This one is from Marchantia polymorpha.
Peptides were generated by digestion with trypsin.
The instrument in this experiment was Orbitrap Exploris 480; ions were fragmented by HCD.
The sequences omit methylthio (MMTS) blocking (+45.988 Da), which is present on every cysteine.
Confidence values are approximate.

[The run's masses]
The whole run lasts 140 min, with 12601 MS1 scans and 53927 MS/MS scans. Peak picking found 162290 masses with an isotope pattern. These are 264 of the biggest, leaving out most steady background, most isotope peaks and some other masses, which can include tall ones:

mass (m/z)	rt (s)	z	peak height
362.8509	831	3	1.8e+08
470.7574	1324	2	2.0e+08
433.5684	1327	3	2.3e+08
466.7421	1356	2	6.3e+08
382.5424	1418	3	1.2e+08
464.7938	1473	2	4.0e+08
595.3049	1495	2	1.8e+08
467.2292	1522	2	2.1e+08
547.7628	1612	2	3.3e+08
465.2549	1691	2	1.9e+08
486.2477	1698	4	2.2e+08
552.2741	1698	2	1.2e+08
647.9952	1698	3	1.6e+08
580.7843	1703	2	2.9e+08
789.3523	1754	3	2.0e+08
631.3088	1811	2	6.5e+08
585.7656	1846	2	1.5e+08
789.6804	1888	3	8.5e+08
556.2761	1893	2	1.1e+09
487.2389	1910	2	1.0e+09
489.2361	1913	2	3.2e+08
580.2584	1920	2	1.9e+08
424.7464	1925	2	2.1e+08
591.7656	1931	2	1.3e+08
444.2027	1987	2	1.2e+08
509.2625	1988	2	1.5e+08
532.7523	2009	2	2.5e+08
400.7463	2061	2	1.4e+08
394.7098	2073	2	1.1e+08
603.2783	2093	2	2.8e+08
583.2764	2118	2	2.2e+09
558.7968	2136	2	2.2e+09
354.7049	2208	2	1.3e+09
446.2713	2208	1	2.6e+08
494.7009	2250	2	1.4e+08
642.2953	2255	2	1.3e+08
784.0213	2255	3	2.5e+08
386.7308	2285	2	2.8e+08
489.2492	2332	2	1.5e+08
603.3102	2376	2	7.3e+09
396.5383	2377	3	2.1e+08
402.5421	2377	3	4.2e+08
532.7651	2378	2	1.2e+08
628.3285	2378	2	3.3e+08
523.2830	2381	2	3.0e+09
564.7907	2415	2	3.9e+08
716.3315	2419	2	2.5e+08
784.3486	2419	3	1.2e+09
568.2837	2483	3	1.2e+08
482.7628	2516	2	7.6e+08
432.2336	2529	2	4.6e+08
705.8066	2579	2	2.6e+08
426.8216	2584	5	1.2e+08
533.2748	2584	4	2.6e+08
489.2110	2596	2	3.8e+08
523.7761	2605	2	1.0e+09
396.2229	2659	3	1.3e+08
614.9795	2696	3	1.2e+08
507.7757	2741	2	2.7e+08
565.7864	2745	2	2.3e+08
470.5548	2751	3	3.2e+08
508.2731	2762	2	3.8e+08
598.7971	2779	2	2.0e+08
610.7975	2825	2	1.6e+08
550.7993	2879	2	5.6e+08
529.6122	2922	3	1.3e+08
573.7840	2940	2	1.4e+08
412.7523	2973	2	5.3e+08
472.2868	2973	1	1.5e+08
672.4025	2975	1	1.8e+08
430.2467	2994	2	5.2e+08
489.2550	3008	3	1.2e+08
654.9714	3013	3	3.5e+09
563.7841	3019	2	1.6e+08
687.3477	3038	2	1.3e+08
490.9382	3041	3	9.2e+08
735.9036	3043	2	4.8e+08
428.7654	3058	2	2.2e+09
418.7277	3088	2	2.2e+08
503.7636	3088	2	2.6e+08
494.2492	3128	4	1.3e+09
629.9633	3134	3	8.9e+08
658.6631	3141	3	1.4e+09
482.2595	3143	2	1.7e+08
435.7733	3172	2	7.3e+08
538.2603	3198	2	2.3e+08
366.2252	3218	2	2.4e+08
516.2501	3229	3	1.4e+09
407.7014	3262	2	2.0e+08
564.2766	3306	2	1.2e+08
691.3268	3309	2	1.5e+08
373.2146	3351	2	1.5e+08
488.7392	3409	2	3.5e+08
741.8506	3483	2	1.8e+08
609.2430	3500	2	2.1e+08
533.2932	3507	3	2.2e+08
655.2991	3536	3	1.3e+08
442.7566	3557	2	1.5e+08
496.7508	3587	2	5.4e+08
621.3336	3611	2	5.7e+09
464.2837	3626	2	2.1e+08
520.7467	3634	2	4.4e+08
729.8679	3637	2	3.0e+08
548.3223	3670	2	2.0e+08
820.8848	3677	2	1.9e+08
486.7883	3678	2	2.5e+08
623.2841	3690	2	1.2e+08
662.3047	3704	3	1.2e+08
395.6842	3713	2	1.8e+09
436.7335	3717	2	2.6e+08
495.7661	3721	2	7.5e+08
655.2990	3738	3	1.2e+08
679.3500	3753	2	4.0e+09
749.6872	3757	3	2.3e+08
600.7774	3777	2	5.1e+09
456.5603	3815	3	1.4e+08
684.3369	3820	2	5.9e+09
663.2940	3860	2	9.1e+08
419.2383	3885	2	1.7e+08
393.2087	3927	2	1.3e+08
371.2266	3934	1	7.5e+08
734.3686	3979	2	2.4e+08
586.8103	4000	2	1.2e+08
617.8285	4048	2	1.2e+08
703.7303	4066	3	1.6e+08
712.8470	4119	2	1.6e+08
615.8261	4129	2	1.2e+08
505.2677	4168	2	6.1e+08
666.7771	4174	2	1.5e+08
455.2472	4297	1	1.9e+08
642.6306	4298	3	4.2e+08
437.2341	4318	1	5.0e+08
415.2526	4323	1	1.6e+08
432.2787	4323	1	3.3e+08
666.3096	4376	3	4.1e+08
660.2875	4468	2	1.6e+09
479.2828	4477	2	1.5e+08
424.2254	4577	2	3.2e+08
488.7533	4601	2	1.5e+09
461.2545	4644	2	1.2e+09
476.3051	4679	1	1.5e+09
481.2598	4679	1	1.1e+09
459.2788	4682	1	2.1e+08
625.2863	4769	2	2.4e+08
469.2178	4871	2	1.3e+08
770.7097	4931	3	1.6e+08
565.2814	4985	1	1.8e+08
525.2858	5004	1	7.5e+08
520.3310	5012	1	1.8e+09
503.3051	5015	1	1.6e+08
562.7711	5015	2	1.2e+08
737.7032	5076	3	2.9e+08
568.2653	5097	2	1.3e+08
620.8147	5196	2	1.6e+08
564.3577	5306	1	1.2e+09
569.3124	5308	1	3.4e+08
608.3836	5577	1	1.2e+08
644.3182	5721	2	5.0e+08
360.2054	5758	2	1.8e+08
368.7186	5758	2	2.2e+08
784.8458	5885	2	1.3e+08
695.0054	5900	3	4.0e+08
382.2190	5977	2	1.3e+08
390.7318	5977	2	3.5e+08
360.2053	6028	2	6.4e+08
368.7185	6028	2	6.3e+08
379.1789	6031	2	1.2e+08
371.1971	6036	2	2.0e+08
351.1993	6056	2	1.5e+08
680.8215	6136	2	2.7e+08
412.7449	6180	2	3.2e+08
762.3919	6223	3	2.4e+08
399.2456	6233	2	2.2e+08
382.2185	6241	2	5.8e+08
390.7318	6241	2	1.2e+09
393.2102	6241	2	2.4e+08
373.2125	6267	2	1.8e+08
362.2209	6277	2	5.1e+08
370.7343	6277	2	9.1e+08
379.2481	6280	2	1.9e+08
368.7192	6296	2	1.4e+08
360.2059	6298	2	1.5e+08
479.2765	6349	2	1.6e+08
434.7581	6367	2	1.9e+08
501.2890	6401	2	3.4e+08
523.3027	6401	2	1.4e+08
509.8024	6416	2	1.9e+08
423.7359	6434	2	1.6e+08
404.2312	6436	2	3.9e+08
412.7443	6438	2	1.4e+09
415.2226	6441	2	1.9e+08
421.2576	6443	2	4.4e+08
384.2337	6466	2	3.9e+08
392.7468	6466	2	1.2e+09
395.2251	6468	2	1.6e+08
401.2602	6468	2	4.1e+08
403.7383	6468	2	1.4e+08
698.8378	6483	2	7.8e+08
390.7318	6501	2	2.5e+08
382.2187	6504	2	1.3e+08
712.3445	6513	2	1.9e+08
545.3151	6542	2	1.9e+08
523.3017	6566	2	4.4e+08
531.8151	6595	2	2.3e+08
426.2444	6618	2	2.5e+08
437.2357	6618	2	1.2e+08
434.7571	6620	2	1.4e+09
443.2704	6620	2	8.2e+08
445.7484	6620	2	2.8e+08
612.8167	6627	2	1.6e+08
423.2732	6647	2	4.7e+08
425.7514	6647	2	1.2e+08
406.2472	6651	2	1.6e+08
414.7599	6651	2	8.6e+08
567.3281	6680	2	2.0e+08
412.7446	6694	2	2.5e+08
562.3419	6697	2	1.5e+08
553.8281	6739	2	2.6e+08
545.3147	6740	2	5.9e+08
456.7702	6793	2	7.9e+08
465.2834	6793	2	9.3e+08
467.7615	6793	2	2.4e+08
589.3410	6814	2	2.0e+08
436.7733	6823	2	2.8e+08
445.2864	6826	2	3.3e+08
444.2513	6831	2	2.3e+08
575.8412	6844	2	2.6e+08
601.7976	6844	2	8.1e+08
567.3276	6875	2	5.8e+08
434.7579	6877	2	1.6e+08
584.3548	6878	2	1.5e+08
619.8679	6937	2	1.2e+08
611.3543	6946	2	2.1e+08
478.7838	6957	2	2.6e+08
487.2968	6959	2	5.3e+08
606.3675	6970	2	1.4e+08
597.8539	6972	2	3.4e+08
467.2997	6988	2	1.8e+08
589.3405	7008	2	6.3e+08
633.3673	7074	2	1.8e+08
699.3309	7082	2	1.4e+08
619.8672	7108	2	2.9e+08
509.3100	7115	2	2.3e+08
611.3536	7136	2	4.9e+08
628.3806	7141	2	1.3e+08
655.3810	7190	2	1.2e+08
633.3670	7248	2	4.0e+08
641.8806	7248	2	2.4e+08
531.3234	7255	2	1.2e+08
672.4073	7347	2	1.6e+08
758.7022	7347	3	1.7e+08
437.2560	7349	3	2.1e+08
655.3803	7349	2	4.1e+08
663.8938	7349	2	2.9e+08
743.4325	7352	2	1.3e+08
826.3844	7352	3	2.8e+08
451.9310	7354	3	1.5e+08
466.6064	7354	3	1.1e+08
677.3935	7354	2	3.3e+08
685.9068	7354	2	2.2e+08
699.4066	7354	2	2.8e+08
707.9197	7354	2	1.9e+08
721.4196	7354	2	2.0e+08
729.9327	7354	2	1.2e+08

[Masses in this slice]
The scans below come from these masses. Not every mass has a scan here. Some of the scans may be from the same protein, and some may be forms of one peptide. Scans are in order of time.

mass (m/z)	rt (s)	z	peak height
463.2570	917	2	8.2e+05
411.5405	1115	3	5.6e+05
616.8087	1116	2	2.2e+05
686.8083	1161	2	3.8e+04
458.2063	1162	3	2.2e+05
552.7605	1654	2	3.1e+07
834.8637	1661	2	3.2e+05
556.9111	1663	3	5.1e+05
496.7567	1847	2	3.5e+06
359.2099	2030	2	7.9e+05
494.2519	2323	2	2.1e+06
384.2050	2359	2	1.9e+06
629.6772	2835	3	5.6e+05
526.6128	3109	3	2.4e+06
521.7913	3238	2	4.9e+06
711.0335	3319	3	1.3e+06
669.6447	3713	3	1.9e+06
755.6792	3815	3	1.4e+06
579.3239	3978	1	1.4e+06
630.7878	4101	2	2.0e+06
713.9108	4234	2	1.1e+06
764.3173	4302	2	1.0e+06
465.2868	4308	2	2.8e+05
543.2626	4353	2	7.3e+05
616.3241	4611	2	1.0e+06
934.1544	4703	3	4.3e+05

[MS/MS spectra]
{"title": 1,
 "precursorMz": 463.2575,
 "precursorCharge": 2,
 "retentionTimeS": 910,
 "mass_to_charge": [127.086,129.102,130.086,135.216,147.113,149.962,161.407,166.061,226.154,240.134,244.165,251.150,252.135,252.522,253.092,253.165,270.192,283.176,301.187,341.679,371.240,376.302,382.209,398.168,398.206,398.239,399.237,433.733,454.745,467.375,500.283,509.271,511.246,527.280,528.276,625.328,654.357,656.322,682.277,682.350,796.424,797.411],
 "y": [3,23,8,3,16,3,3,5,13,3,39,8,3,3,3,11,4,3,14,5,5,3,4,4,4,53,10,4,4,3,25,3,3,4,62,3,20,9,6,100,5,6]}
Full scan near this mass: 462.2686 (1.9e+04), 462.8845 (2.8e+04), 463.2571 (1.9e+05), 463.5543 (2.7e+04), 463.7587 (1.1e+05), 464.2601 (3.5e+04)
Plausible peptides:
* LREEPGPK (confidence 99%)
Ions assigned: 147.113 [y1], 244.165 [y2], 301.187 [y3], 398.239 [y4], 527.280 [y5], 656.322 [y6], 270.192 [b2], 399.237 [b3], 528.276 [b4], 625.328 [b5], 682.350 [b6], 341.679 [b6^2], 129.102 [y1-18], 130.086 [y1-17], 226.154 [y2-18], 283.176 [y3-18], 509.271 [y5-18], 398.206 [y7-17^2], 253.165 [b2-17], 382.209 [b3-17], 511.246 [b4-17], 371.240 [a3], 500.283 [a4], 654.357 [a6], 454.745 [parent-17^2], 252.135 [internal PGP]

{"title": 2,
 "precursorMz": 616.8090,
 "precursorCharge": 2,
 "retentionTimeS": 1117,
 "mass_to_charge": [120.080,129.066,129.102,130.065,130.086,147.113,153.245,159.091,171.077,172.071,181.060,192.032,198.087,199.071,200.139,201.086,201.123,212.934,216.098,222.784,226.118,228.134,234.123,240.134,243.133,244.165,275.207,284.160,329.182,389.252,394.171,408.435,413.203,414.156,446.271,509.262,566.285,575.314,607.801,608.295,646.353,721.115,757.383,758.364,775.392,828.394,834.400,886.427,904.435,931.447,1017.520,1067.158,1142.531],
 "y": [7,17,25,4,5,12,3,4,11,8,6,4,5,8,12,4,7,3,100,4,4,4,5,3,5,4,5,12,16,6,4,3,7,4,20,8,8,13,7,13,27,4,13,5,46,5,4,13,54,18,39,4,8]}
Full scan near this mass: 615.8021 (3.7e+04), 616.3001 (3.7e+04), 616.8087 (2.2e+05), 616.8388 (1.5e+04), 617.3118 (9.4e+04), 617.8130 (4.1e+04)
Plausible peptides:
* TNLEEAEGNKK (confidence 99%)
Ions assigned: 147.113 [y1], 275.207 [y2], 389.252 [y3], 446.271 [y4], 575.314 [y5], 646.353 [y6], 775.392 [y7], 904.435 [y8], 1017.520 [y9], 509.262 [y9^2], 566.285 [y10^2], 216.098 [b2], 329.182 [b3], 129.102 [y1-18], 130.086 [y1-17], 757.383 [y7-18], 758.364 [y7-17], 886.427 [y8-18], 198.087 [b2-18], 199.071 [b2-17], 607.801 [parent-18^2], 608.295 [parent-17^2], 172.071 [internal GN], 200.139 [internal NL-28], 201.086 [internal EA], 228.134 [internal NL], 243.133 [internal LE]

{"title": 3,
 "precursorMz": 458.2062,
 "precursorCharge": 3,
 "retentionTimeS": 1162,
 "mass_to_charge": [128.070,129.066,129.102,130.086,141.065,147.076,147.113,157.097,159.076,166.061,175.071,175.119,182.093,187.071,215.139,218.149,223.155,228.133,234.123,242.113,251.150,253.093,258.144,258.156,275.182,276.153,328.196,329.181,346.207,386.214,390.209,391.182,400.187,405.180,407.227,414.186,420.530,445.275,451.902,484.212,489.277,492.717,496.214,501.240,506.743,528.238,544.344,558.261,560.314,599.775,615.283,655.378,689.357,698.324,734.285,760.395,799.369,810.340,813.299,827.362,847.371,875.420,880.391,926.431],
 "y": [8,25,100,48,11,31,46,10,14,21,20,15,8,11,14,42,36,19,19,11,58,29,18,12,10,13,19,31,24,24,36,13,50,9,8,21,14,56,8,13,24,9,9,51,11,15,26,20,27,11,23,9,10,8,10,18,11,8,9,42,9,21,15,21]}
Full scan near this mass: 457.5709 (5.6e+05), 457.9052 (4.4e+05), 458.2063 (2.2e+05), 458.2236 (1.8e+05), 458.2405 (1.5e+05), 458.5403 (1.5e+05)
Plausible peptides:
* SSADHDAEAVNTR (confidence 99%)
Ions assigned: 175.119 [y1], 390.209 [y3], 489.277 [y4], 560.314 [y5], 689.357 [y6], 760.395 [y7], 875.420 [y8], 506.743 [y9^2], 599.775 [y11^2], 400.187 [y11^3], 175.071 [b2], 813.299 [b8], 258.156 [y2-18], 147.076 [a2]

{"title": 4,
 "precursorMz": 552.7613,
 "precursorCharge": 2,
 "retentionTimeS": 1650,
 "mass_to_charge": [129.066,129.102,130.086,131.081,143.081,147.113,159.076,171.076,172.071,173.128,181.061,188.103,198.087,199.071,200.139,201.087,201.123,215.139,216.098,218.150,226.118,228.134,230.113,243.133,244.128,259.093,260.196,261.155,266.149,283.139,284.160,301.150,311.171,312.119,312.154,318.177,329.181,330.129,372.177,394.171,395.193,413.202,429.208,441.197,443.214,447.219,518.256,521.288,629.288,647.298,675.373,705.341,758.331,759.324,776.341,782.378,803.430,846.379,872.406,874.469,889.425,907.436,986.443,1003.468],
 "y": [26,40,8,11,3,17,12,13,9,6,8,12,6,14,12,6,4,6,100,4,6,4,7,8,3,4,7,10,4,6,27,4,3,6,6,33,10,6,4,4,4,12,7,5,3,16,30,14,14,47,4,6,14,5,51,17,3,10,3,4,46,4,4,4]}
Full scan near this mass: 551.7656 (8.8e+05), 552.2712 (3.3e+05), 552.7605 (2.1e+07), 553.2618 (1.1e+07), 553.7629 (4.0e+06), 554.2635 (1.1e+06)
Against scan 2, the neutral mass is about 128.10 Da lighter. Recurring here: that scan's b2, b3 and y1. Shifted by that mass: that scan's y3 to 261.155 (y2 here), y4 to 318.177 (y3 here), y5 to 447.219 (y4 here), y6 to 518.256 (y5 here), y7 to 647.298 (y6 here).
Plausible peptides:
* TNLEEAEGNK (confidence 99%)
Ions assigned: 147.113 [y1], 261.155 [y2], 318.177 [y3], 447.219 [y4], 518.256 [y5], 647.298 [y6], 776.341 [y7], 889.425 [y8], 1003.468 [y9], 216.098 [b2], 329.181 [b3], 129.102 [y1-18], 130.086 [y1-17], 244.128 [y2-17], 301.150 [y3-17], 429.208 [y4-18], 629.288 [y6-18], 758.331 [y7-18], 872.406 [y8-17], 986.443 [y9-17], 198.087 [b2-18], 199.071 [b2-17], 311.171 [b3-18], 312.154 [b3-17], 441.197 [b4-17], 188.103 [a2], 172.071 [internal GN], 200.139 [internal NL-28], 201.087 [internal EA], 215.139 [internal LE-28], 228.134 [internal NL], 243.133 [internal LE], 259.093 [internal EE], 312.119 [internal EEA-18], 330.129 [internal EEA], 372.177 [internal LEE], 443.214 [internal LEEA]

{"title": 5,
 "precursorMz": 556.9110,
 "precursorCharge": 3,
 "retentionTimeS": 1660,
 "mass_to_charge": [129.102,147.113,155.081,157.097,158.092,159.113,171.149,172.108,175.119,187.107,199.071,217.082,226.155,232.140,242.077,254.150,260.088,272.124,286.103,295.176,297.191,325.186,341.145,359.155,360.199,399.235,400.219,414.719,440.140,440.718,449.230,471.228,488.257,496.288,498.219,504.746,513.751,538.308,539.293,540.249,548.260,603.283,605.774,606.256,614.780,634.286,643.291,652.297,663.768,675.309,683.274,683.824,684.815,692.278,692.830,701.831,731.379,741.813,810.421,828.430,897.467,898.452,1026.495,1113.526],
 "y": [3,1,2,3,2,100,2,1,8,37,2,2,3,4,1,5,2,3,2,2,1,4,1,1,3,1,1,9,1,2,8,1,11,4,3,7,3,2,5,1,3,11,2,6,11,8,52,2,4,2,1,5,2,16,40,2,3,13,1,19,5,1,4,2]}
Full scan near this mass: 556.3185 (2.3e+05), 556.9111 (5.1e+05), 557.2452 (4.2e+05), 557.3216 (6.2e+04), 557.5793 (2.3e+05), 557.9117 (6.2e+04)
Plausible peptides:
* SVVGDSES(ph)PKDQQGR (confidence 99%)
Ions assigned: 175.119 [y1], 232.140 [y2], 360.199 [y3], 488.257 [y4], 603.283 [y5], 731.379 [y6], 828.430 [y7], 414.719 [y7^2], 498.219 [y8^2], 606.256 [y10^2], 663.768 [y11^2], 692.278 [y12^2], 741.813 [y13^2], 187.107 [b2], 158.092 [y1-17], 471.228 [y4-17], 810.421 [y7-18], 449.230 [y8-98^2], 1026.495 [y9-98], 513.751 [y9-98^2], 1113.526 [y10-98], 614.780 [y11-98^2], 643.291 [y12-98^2], 683.274 [y12-18^2], 692.830 [y13-98^2], 325.186 [b4-18], 159.113 [a2], 129.102 [internal VG-28], 157.097 [internal VG], 199.071 [internal SE-18], 217.082 [internal SE], 226.155 [internal PK], 242.077 [internal GDS-18], 260.088 [internal GDS], 272.124 [internal VGD], 359.155 [internal VGDS]

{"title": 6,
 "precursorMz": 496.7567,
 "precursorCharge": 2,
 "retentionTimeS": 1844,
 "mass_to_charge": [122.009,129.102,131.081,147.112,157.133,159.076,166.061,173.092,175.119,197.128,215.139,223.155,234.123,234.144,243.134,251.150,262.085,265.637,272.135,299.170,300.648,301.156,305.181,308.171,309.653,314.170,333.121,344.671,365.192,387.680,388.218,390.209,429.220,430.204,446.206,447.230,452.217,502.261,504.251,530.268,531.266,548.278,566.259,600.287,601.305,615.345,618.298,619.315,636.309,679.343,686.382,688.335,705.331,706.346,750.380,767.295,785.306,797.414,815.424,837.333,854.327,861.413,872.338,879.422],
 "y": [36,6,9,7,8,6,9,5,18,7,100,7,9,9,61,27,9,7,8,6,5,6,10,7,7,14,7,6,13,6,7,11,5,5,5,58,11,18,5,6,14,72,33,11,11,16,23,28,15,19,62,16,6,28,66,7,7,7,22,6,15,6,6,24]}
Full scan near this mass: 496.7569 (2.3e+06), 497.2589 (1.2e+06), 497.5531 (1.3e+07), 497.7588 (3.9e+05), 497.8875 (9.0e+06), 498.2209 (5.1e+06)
Plausible peptides:
* LEAINM(ox)ASK (confidence 99%)
Ions assigned: 147.112 [y1], 234.144 [y2], 305.181 [y3], 452.217 [y4], 566.259 [y5], 679.343 [y6], 750.380 [y7], 879.422 [y8], 243.134 [b2], 314.170 [b3], 688.335 [b6], 129.102 [y1-18], 388.218 [y4-64], 502.261 [y5-64], 615.345 [y6-64], 686.382 [y7-64], 815.424 [y8-64], 861.413 [y8-18], 215.139 [a2], 299.170 [internal AIN], 333.121 [internal NM(ox)A], 446.206 [internal AINM(ox)]

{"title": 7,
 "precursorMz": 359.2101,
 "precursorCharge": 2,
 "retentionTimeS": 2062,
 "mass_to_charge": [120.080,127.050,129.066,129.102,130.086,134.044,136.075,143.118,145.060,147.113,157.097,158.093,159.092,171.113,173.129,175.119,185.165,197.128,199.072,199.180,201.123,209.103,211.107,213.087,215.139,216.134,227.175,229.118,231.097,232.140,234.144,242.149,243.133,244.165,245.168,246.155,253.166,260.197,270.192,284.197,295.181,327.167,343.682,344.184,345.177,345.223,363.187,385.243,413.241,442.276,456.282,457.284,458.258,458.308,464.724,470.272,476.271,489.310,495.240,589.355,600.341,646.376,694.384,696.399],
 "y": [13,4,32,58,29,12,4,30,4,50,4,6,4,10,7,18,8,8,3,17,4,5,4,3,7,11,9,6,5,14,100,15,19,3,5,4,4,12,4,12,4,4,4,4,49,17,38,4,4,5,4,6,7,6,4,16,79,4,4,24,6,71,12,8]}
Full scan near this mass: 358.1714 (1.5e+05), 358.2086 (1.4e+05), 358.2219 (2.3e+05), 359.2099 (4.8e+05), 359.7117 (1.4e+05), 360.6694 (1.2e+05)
Plausible peptides:
* AGLLESK (confidence 99%)
Ions assigned: 147.113 [y1], 234.144 [y2], 363.187 [y3], 476.271 [y4], 589.355 [y5], 295.181 [y5^2], 646.376 [y6], 129.066 [b2], 242.149 [b3], 129.102 [y1-18], 130.086 [y1-17], 216.134 [y2-18], 345.177 [y3-18], 458.258 [y4-18], 143.118 [internal GL-28], 171.113 [internal GL], 199.180 [internal LL-28], 215.139 [internal LE-28], 227.175 [internal LL], 243.133 [internal LE], 284.197 [internal GLL], 413.241 [internal GLLE]

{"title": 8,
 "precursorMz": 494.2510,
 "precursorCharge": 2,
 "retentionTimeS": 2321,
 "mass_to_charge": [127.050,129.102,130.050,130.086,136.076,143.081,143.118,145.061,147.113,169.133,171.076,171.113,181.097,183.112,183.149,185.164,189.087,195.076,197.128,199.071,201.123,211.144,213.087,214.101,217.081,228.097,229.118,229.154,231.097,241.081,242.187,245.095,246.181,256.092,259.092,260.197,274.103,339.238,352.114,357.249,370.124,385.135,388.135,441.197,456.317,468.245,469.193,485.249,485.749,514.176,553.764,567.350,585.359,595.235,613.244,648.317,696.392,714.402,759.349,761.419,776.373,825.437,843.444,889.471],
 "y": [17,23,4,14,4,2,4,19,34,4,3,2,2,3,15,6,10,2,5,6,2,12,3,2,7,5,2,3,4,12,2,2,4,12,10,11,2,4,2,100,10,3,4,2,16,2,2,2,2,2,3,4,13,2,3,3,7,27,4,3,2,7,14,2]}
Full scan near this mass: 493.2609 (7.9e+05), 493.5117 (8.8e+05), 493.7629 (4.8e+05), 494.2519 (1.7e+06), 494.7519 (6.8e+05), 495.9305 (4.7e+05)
Plausible peptides:
* GSEEEVPLK (confidence 99%)
Ions assigned: 147.113 [y1], 260.197 [y2], 357.249 [y3], 456.317 [y4], 585.359 [y5], 714.402 [y6], 843.444 [y7], 145.061 [b2], 274.103 [b3], 129.102 [y1-18], 130.086 [y1-17], 242.187 [y2-18], 339.238 [y3-18], 567.350 [y5-18], 696.392 [y6-18], 825.437 [y7-18], 127.050 [b2-18], 256.092 [b3-18], 385.135 [b4-18], 514.176 [b5-18], 613.244 [b6-18], 485.249 [parent-18^2], 169.133 [internal VP-28], 183.149 [internal PL-28], 189.087 [internal SE-28], 197.128 [internal VP], 199.071 [internal SE-18], 201.123 [internal EV-28], 211.144 [internal PL], 217.081 [internal SE], 229.118 [internal EV], 231.097 [internal EE-28], 241.081 [internal EE-18], 259.092 [internal EE], 370.124 [internal EEE-18], 388.135 [internal EEE], 485.749 [parent-18^2 iso1]

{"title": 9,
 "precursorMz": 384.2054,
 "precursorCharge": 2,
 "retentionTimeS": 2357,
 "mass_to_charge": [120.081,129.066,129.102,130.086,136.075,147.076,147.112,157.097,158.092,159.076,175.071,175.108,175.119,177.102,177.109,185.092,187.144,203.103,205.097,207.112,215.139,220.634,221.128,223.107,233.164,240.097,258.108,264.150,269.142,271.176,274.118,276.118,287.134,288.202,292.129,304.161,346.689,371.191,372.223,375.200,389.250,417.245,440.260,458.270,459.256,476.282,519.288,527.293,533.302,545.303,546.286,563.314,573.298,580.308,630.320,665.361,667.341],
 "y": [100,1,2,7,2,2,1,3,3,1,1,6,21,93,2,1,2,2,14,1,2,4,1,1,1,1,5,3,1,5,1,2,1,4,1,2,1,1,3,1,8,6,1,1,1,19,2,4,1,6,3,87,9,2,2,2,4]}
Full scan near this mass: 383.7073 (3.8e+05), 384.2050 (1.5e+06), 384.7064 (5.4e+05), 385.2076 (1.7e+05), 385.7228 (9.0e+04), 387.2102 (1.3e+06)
Plausible peptides:
* GFSSTLR (confidence 99%)
Ions assigned: 175.119 [y1], 288.202 [y2], 389.250 [y3], 476.282 [y4], 563.314 [y5], 205.097 [b2], 292.129 [b3], 158.092 [y1-17], 271.176 [y2-17], 372.223 [y3-17], 458.270 [y4-18], 459.256 [y4-17], 545.303 [y5-18], 546.286 [y5-17], 346.689 [y6-18^2], 274.118 [b3-18], 177.102 [a2], 375.200 [parent-18^2], 147.076 [internal SS-28], 175.071 [internal SS], 187.144 [internal TL-28], 215.139 [internal TL], 258.108 [internal SST-18], 276.118 [internal SST], 120.081 [immonium F]

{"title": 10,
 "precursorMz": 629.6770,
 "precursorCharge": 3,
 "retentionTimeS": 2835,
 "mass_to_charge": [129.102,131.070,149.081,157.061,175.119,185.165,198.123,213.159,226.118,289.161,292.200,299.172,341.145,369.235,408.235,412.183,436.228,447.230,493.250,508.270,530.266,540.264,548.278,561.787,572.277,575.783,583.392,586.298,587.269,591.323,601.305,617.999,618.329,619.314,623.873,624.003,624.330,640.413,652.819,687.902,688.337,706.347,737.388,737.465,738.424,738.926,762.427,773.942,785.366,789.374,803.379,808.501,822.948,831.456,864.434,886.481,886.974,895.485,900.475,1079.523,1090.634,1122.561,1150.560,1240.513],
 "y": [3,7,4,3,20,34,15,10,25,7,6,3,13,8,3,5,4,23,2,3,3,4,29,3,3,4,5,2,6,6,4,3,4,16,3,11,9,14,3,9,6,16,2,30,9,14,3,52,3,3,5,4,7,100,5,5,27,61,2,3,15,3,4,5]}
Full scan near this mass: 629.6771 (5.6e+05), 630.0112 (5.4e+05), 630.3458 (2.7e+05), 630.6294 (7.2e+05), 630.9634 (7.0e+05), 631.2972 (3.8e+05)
Plausible peptides:
* PQDATQRPANAPGPVVIR (confidence 99%)
Ions assigned: 175.119 [y1], 583.392 [y5], 292.200 [y5^2], 640.413 [y6], 737.465 [y7], 369.235 [y7^2], 808.501 [y8], 1090.634 [y11], 623.873 [y12^2], 687.902 [y13^2], 738.424 [y14^2], 773.942 [y15^2], 831.456 [y16^2], 895.485 [y17^2], 226.118 [b2], 341.145 [b3], 412.183 [b4], 1079.523 [b10], 540.264 [b10^2], 1150.560 [b11], 575.783 [b11^2], 652.819 [b13^2], 822.948 [y16-17^2], 886.481 [y17-18^2], 886.974 [y17-17^2], 198.123 [a2], 1122.561 [a11], 624.003 [parent-17^3], 185.165 [internal VI-28], 213.159 [internal VI], 738.926 [y14^2 iso1]

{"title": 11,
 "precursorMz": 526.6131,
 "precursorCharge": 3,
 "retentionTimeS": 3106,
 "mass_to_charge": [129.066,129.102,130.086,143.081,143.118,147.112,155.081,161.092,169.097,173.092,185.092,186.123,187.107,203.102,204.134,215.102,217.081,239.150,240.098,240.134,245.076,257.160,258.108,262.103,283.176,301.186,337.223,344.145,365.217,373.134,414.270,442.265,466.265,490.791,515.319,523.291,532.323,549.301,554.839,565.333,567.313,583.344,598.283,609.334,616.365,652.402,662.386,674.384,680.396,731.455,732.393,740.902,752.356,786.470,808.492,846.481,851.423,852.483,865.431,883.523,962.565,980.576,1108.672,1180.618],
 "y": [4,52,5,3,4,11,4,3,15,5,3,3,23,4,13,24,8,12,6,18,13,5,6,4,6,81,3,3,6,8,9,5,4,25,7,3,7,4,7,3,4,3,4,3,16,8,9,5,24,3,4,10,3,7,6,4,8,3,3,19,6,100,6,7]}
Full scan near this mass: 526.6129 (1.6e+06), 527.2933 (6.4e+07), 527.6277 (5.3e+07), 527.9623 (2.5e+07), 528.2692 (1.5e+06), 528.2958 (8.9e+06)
Plausible peptides:
* STTATAAQDAKPFLR (confidence 90%)
Ions assigned: 532.323 [y4], 731.455 [y6], 846.481 [y7], 523.291 [y9^2], 609.334 [y11^2], 161.092 [a2]
Another precursor seems to contribute: VDEQKPPGITTLPGK [z=3] - 147.112 [y1], 204.134 [y2], 215.102 [b2], 301.186 [y3], 344.145 [b3], 414.270 [y4], 515.319 [y5], 616.365 [y6], 786.470 [y8], 851.423 [b8], 883.523 [y9], 980.576 [y10], 1108.672 [y11]

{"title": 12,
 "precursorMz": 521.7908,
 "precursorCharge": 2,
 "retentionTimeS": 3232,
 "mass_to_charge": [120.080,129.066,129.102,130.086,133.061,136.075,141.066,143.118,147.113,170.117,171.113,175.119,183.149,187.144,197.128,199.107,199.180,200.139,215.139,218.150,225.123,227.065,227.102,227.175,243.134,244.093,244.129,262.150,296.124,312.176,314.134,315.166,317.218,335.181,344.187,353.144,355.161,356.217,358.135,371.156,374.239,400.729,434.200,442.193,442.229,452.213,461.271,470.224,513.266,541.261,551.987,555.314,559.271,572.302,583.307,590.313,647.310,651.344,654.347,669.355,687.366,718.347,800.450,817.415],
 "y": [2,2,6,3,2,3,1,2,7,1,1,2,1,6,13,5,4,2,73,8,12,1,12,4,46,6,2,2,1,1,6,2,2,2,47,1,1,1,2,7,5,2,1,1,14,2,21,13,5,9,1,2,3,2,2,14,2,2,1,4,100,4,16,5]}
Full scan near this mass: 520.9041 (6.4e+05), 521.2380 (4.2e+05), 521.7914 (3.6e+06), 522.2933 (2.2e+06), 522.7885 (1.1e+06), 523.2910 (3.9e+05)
Plausible peptides:
* ELLPESGVAK (confidence 99%)
Ions assigned: 147.113 [y1], 218.150 [y2], 317.218 [y3], 374.239 [y4], 461.271 [y5], 590.313 [y6], 687.366 [y7], 344.187 [y7^2], 800.450 [y8], 400.729 [y8^2], 243.134 [b2], 356.217 [b3], 129.102 [y1-18], 130.086 [y1-17], 200.139 [y2-18], 572.302 [y6-18], 335.181 [y7-18^2], 225.123 [b2-18], 215.139 [a2], 143.118 [internal VA-28], 171.113 [internal VA], 199.107 [internal PE-28], 227.102 [internal PE], 244.129 [internal SGV], 296.124 [internal PES-18], 314.134 [internal PES], 315.166 [internal SGVA], 371.156 [internal PESG], 470.224 [internal PESGV], 541.261 [internal PESGVA]
Another precursor seems to contribute: LLVANVGDSR [z=2] - 175.119 [y1], 227.175 [b2], 262.150 [y2], 434.200 [y4], 647.310 [y6], 718.347 [y7], 817.415 [y8]

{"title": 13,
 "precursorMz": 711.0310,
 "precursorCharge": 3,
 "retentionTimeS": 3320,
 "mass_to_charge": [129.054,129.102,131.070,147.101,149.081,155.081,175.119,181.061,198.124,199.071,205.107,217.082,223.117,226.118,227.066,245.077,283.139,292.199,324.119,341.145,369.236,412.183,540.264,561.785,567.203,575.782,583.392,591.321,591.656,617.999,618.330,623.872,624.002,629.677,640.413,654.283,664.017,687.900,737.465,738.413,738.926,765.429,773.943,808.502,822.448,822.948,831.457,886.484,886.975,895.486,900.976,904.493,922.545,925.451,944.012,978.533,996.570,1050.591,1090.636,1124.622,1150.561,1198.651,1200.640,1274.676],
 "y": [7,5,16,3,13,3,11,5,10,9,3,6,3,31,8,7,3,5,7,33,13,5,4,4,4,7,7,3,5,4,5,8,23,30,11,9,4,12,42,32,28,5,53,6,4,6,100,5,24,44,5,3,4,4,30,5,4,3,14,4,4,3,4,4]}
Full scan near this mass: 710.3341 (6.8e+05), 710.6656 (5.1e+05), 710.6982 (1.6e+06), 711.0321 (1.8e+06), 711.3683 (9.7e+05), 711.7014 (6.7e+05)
Relative to scan 10, this peptide measures about 244.06 Da heavier. Shared peaks include that scan's y7^2, y8, y11, y12^2, y13^2, y15^2, y16^2 and y17^2.
Plausible peptides:
* EDPQDATQRPANAPGPVVIR (confidence 99%)
Ions assigned: 175.119 [y1], 583.392 [y5], 292.199 [y5^2], 640.413 [y6], 737.465 [y7], 369.236 [y7^2], 808.502 [y8], 922.545 [y9], 1090.636 [y11], 623.872 [y12^2], 687.900 [y13^2], 773.943 [y15^2], 831.457 [y16^2], 895.486 [y17^2], 944.012 [y18^2], 629.677 [y18^3], 245.077 [b2], 765.429 [y15-17^2], 822.448 [y16-18^2], 822.948 [y16-17^2], 886.484 [y17-18^2], 886.975 [y17-17^2], 227.066 [b2-18], 324.119 [b3-18], 567.203 [b5-18], 217.082 [a2], 155.081 [internal PG], 198.124 [internal PQ-28], 226.118 [internal PQ], 283.139 [internal PAN], 341.145 [internal DPQ], 412.183 [internal PQDA]

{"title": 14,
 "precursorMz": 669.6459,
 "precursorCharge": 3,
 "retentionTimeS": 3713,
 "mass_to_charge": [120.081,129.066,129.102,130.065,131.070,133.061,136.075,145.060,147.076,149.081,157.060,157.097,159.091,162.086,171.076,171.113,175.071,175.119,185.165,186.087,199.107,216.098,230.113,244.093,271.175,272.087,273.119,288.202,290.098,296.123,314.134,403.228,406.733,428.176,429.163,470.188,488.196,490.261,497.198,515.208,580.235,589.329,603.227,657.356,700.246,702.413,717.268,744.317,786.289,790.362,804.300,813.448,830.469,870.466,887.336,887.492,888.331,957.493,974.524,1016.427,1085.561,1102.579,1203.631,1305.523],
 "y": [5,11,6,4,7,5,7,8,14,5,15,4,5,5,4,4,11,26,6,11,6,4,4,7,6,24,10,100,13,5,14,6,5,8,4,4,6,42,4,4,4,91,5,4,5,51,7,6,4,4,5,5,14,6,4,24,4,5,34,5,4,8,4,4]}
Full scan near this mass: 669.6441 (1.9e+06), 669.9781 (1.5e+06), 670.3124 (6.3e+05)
Plausible peptides:
* SSDPTDNSTQSGQIVSDIR (confidence 99%)
Ions assigned: 175.119 [y1], 288.202 [y2], 403.228 [y3], 490.261 [y4], 589.329 [y5], 702.413 [y6], 830.469 [y7], 887.492 [y8], 974.524 [y9], 1102.579 [y10], 1203.631 [y11], 175.071 [b2], 290.098 [b3], 488.196 [b5], 603.227 [b6], 717.268 [b7], 804.300 [b8], 1305.523 [b13], 271.175 [y2-17], 813.448 [y7-17], 406.733 [y7-18^2], 870.466 [y8-17], 957.493 [y9-17], 1085.561 [y10-17], 157.060 [b2-18], 272.087 [b3-18], 470.188 [b5-18], 700.246 [b7-17], 786.289 [b8-18], 887.336 [b9-18], 147.076 [a2], 145.060 [internal SG], 171.113 [internal PT-28], 186.087 [internal GQ], 199.107 [internal PT], 216.098 [internal QS], 230.113 [internal TQ], 273.119 [internal QSG], 296.123 [internal DPT-18], 314.134 [internal DPT], 428.176 [internal PTDN], 429.163 [internal DPTD], 515.208 [internal PTDNS]

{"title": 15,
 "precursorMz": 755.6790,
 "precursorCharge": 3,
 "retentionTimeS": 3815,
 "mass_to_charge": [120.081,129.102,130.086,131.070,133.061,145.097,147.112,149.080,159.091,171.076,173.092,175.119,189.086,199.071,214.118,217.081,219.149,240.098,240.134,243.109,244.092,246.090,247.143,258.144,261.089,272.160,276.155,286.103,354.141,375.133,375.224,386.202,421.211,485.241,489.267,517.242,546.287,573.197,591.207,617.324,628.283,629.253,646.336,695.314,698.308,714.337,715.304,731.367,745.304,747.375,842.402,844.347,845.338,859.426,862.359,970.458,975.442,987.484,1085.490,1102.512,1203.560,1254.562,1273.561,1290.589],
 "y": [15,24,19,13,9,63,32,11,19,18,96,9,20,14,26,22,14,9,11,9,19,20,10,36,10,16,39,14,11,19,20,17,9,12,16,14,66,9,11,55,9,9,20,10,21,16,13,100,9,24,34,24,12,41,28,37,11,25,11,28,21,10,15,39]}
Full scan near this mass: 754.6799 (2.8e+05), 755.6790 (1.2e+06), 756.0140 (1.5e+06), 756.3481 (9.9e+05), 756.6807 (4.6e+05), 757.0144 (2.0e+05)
Plausible peptides:
* TAVNMESEISTDQQNAGNVEK (confidence 99%)
Ions assigned: 147.112 [y1], 276.155 [y2], 375.224 [y3], 489.267 [y4], 546.287 [y5], 617.324 [y6], 731.367 [y7], 859.426 [y8], 987.484 [y9], 1102.512 [y10], 1203.560 [y11], 1290.589 [y12], 173.092 [b2], 272.160 [b3], 386.202 [b4], 517.242 [b5], 862.359 [b8], 975.442 [b9], 129.102 [y1-18], 130.086 [y1-17], 258.144 [y2-18], 714.337 [y7-17], 842.402 [y8-17], 421.211 [y8-18^2], 970.458 [y9-17], 485.241 [y9-18^2], 1085.490 [y10-17], 1273.561 [y12-17], 629.253 [b6-17], 715.304 [b7-18], 844.347 [b8-18], 845.338 [b8-17], 145.097 [a2], 171.076 [internal ST-18], 189.086 [internal ST], 199.071 [internal ES-18], 214.118 [internal VN], 217.081 [internal ES], 243.109 [internal QN], 244.092 [internal DQ], 246.090 [internal NM], 261.089 [internal ME], 375.133 [internal NME]

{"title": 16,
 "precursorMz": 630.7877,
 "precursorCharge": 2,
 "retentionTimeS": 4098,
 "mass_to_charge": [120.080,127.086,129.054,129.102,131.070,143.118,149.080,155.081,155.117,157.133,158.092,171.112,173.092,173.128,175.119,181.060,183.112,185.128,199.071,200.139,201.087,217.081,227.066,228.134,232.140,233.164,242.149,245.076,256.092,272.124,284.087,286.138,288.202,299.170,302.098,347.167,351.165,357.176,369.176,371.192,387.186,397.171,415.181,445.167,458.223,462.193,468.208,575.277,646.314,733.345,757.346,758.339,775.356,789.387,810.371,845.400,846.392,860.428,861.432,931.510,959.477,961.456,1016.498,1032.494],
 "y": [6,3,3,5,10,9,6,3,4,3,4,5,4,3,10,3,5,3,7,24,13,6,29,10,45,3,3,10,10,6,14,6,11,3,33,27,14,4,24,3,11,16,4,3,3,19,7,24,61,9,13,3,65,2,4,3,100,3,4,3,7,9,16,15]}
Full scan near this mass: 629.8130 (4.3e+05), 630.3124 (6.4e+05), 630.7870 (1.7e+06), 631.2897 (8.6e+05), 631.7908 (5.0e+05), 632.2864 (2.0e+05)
Plausible peptides:
* EDGLAEAIDDGR (confidence 99%)
Ions assigned: 175.119 [y1], 232.140 [y2], 347.167 [y3], 462.193 [y4], 575.277 [y5], 646.314 [y6], 775.356 [y7], 846.392 [y8], 959.477 [y9], 1016.498 [y10], 245.076 [b2], 302.098 [b3], 415.181 [b4], 158.092 [y1-17], 445.167 [y4-17], 757.346 [y7-18], 227.066 [b2-18], 284.087 [b3-18], 397.171 [b4-18], 468.208 [b5-18], 217.081 [a2], 387.186 [a4], 143.118 [internal GL-28], 157.133 [internal LA-28], 171.112 [internal GL], 173.092 [internal AE-28], 185.128 [internal LA], 201.087 [internal AE], 242.149 [internal GLA], 272.124 [internal AEA], 286.138 [internal DGL], 357.176 [internal DGLA], 371.192 [internal GLAE]

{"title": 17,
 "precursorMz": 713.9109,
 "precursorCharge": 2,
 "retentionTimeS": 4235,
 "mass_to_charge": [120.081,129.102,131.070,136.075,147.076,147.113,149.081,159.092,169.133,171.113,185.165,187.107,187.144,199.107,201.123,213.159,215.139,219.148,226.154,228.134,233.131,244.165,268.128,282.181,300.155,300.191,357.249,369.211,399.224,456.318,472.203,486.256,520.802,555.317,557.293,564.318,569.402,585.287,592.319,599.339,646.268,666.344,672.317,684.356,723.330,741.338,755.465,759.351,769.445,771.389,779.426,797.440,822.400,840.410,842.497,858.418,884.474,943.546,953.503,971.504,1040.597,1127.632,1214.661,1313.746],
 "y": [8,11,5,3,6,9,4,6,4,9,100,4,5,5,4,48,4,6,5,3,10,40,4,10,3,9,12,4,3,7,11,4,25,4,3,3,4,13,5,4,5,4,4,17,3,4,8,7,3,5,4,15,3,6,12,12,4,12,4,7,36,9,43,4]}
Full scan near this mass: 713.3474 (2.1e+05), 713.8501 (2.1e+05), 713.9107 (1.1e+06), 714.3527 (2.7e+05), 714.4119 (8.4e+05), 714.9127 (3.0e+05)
Plausible peptides:
* IVSSPTSGEIVLPK (confidence 99%)
Ions assigned: 147.113 [y1], 244.165 [y2], 357.249 [y3], 456.318 [y4], 569.402 [y5], 755.465 [y7], 842.497 [y8], 943.546 [y9], 1040.597 [y10], 520.802 [y10^2], 1127.632 [y11], 564.318 [y11^2], 1214.661 [y12], 213.159 [b2], 300.191 [b3], 858.418 [b9], 971.504 [b10], 129.102 [y1-18], 226.154 [y2-18], 555.317 [y11-18^2], 282.181 [b3-18], 369.211 [b4-18], 840.410 [b9-18], 185.165 [a2], 171.113 [internal PT-28], 187.107 [internal VS], 199.107 [internal PT], 300.155 [internal GEI], 399.224 [internal GEIV], 472.203 [internal PTSGE], 585.287 [internal PTSGEI]

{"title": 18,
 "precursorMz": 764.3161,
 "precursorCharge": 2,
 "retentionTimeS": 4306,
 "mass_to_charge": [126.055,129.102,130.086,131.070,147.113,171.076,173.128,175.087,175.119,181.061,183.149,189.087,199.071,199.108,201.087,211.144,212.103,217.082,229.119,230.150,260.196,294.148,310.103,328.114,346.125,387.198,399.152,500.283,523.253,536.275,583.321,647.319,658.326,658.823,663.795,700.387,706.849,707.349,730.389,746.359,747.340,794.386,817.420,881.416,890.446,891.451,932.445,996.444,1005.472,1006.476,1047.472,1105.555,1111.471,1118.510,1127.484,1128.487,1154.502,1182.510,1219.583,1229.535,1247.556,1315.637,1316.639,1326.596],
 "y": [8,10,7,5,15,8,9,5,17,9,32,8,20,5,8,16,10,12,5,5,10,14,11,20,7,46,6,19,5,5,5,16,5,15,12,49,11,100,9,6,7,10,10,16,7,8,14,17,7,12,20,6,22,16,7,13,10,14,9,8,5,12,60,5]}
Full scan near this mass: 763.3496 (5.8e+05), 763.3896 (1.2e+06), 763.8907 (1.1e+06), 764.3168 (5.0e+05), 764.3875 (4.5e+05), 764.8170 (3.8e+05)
Plausible peptides:
* ESEADDSFM(ox)LPDR (confidence 99%)
Ions assigned: 175.119 [y1], 387.198 [y3], 500.283 [y4], 647.319 [y5], 794.386 [y6], 881.416 [y7], 996.444 [y8], 1111.471 [y9], 1182.510 [y10], 217.082 [b2], 346.125 [b3], 583.321 [y5-64], 730.389 [y6-64], 817.420 [y7-64], 932.445 [y8-64], 1047.472 [y9-64], 1118.510 [y10-64], 1247.556 [y11-64], 199.071 [b2-18], 328.114 [b3-18], 399.152 [b4-18], 189.087 [a2]

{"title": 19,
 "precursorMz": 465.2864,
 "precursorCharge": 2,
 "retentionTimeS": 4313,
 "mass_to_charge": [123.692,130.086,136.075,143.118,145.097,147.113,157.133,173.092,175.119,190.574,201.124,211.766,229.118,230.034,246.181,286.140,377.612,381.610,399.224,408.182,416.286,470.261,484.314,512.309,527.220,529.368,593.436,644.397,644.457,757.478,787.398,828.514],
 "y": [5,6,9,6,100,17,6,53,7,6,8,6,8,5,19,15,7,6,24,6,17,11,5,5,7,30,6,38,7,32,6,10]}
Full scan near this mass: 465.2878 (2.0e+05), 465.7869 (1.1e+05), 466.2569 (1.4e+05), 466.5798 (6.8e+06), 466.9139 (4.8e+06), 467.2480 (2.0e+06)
Plausible peptides:
* TALDIGIVK (confidence 99%)
Ions assigned: 147.113 [y1], 246.181 [y2], 416.286 [y4], 529.368 [y5], 644.397 [y6], 757.478 [y7], 828.514 [y8], 173.092 [b2], 130.086 [y1-17], 145.097 [a2], 201.124 [internal LD-28], 229.118 [internal LD], 286.140 [internal DIG], 399.224 [internal LDIG]

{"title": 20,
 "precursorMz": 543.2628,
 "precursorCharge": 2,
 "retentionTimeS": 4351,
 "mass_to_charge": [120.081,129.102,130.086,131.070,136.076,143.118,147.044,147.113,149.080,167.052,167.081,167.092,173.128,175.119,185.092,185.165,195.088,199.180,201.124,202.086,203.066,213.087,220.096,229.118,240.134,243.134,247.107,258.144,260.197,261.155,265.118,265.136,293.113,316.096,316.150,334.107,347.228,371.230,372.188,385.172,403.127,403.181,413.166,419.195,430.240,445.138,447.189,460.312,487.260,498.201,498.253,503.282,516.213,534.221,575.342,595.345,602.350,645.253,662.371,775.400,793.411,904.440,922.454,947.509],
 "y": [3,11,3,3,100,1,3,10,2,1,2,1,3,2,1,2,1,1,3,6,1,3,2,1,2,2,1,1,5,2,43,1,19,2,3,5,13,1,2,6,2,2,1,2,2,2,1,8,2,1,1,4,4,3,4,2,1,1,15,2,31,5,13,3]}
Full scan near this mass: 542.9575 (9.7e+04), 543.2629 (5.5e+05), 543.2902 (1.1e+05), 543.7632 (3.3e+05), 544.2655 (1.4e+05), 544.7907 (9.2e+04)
Plausible peptides:
* YEMSDLSLK (confidence 99%)
Ions assigned: 147.113 [y1], 260.197 [y2], 347.228 [y3], 460.312 [y4], 575.342 [y5], 662.371 [y6], 793.411 [y7], 922.454 [y8], 293.113 [b2], 129.102 [y1-18], 130.086 [y1-17], 775.400 [y7-18], 904.440 [y8-18], 265.118 [a2], 173.128 [internal LS-28], 201.124 [internal LS], 203.066 [internal SD], 229.118 [internal DL], 316.096 [internal MSD-18], 316.150 [internal SDL], 334.107 [internal MSD], 403.181 [internal SDLS], 447.189 [internal MSDL], 136.076 [immonium Y]

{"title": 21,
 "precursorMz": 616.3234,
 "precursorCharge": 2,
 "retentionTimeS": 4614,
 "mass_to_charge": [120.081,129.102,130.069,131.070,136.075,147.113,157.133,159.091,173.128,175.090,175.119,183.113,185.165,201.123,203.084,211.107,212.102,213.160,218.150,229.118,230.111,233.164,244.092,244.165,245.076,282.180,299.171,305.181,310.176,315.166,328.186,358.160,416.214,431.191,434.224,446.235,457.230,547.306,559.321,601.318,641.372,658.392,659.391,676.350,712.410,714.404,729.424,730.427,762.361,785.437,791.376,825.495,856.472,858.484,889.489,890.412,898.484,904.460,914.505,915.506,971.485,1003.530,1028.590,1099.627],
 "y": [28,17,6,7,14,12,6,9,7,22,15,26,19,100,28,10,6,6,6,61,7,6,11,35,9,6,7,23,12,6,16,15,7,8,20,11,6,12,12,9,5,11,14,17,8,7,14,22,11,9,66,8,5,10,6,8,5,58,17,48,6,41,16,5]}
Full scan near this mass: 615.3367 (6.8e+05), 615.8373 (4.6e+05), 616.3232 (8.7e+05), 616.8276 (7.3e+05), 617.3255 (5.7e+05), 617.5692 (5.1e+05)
Plausible peptides:
* EVVLDEIESAK (confidence 99%)
Ions assigned: 147.113 [y1], 218.150 [y2], 305.181 [y3], 434.224 [y4], 547.306 [y5], 676.350 [y6], 791.376 [y7], 904.460 [y8], 1003.530 [y9], 229.118 [b2], 328.186 [b3], 129.102 [y1-18], 416.214 [y4-18], 211.107 [b2-18], 310.176 [b3-18], 201.123 [a2], 185.165 [internal VL-28], 213.160 [internal VL], 245.076 [internal DE], 358.160 [internal LDE], 457.230 [internal VLDE]
Another precursor seems to contribute: MALGQAVLAAER [z=2] - 175.119 [y1], 203.084 [b2], 446.235 [y4], 559.321 [y5], 729.424 [y7], 914.505 [y9]

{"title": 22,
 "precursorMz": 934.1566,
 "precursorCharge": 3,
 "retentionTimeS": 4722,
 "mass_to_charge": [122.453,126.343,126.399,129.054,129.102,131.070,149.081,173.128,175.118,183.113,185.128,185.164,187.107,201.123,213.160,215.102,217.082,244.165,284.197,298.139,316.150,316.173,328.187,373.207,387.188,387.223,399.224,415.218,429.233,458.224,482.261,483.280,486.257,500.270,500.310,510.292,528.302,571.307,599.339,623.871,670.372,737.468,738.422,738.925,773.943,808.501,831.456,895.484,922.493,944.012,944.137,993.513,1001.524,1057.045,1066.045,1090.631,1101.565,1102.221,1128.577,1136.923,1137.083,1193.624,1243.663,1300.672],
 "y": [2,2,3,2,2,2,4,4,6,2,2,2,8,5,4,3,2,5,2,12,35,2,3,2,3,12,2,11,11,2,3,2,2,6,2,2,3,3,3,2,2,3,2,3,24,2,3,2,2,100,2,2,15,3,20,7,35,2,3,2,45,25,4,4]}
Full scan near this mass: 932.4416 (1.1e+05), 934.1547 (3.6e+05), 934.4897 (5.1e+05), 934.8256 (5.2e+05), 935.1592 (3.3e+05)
Relative to scan 13, this peptide measures about 669.38 Da heavier. The peaks in common include scan 13's y7, y8, y11, y12^2, y15^2, y16^2, y17^2 and y18^2.
Plausible peptides:
* VTDVLAAEDPQDATQRPANAPGPVVIR (confidence 99%)
Ions assigned: 175.118 [y1], 737.468 [y7], 808.501 [y8], 1090.631 [y11], 623.871 [y12^2], 738.422 [y14^2], 773.943 [y15^2], 831.456 [y16^2], 895.484 [y17^2], 944.012 [y18^2], 1001.524 [y19^2], 1066.045 [y20^2], 1101.565 [y21^2], 1137.083 [y22^2], 1193.624 [y23^2], 1300.672 [y25^2], 201.123 [b2], 316.150 [b3], 415.218 [b4], 528.302 [b5], 599.339 [b6], 670.372 [b7], 1057.045 [y20-18^2], 1128.577 [y22-17^2], 183.113 [b2-18], 298.139 [b3-18], 510.292 [b5-18], 173.128 [a2], 387.223 [a4], 500.310 [a5], 185.128 [internal LA], 185.164 [internal VL-28], 187.107 [internal DV-28], 213.160 [internal VL], 215.102 [internal DV], 217.082 [internal TD], 284.197 [internal VLA], 328.187 [internal DVL], 399.224 [internal DVLA], 429.233 [internal TDVL], 738.925 [y14^2 iso1]

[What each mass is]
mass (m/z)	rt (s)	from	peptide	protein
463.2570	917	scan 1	LREEPGPK	COP1-interacting protein 7 (A0A176VPS5)
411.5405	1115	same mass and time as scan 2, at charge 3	TNLEEAEGNKK	atpE
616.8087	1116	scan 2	TNLEEAEGNKK	atpE
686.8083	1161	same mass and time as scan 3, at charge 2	SSADHDAEAVNTR	Ubiquitin carboxyl-terminal hydrolase (A0AAF6B1C1)
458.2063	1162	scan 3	SSADHDAEAVNTR	Ubiquitin carboxyl-terminal hydrolase (A0AAF6B1C1)
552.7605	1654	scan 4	TNLEEAEGNK	atpE
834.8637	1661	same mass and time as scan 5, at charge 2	SVVGDSES(ph)PKDQQGR	COP1-interacting protein 7 (A0A176VPS5)
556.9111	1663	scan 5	SVVGDSES(ph)PKDQQGR	COP1-interacting protein 7 (A0A176VPS5)
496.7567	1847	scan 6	LEAINM(ox)ASK	atpE
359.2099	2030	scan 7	AGLLESK	COP1-interacting protein 7 (A0A176VPS5)
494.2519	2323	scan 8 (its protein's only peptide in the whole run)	GSEEEVPLK	very-long-chain 3-oxoacyl-CoA synthase (A0A176VHS7) (rests on one peptide)
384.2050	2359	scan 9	GFSSTLR	Tr-type G domain-containing protein (A0A176VGF7)
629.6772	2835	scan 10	PQDATQRPANAPGPVVIR	COP1-interacting protein 7 (A0A176VPS5)
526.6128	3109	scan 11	STTATAAQDAKPFLR	COP1-interacting protein 7 (A0A176VPS5)
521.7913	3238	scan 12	ELLPESGVAK	COP1-interacting protein 7 (A0A176VPS5)
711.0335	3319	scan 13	EDPQDATQRPANAPGPVVIR	COP1-interacting protein 7 (A0A176VPS5)
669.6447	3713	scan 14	SSDPTDNSTQSGQIVSDIR	Tr-type G domain-containing protein (A0A176VGF7)
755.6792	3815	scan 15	TAVNMESEISTDQQNAGNVEK	COP1-interacting protein 7 (A0A176VPS5)
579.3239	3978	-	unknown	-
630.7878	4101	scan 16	EDGLAEAIDDGR	Tr-type G domain-containing protein (A0A176VGF7)
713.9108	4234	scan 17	IVSSPTSGEIVLPK	Ubiquitin carboxyl-terminal hydrolase (A0AAF6B1C1)
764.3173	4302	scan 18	ESEADDSFM(ox)LPDR	COP1-interacting protein 7 (A0A176VPS5)
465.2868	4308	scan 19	TALDIGIVK	atpE
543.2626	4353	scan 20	YEMSDLSLK	Tr-type G domain-containing protein (A0A176VGF7)
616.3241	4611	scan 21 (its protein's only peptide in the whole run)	EVVLDEIESAK	Golgi apparatus protein 1 (A0A176WQL7) (rests on one peptide)
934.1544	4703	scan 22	VTDVLAAEDPQDATQRPANAPGPVVIR	COP1-interacting protein 7 (A0A176VPS5)

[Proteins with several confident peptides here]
- Scans 1, 5, 7, 10, 11, 12, 13, 15, 18 and 22: 10 peptides of COP1-interacting protein 7 (AXG93_3544s1010, A0A176VPS5). These scans cover residues 1005-1017, 1073-1093, 1146-1160, 1173-1180, 1231-1237, 1461-1470, 1475-1489 and 1568-1594 of its 1965 residues.
- Scans 2, 4, 6 and 19: 4 peptides of ATP synthase epsilon chain, chloroplastic (atpE, P06285). These scans cover residues 41-49, 100-110 and 126-134 of its 135 residues.
- Scans 3 and 17: 2 peptides of Ubiquitin carboxyl-terminal hydrolase (Mp_3g16110, A0AAF6B1C1). These scans cover residues 443-456 and 721-733 of its 922 residues.
- Scans 9, 14, 16 and 20: 4 peptides of Tr-type G domain-containing protein (AXG93_1040s1360, A0A176VGF7). These scans cover residues 79-87, 595-606, 780-786 and 806-824 of its 843 residues.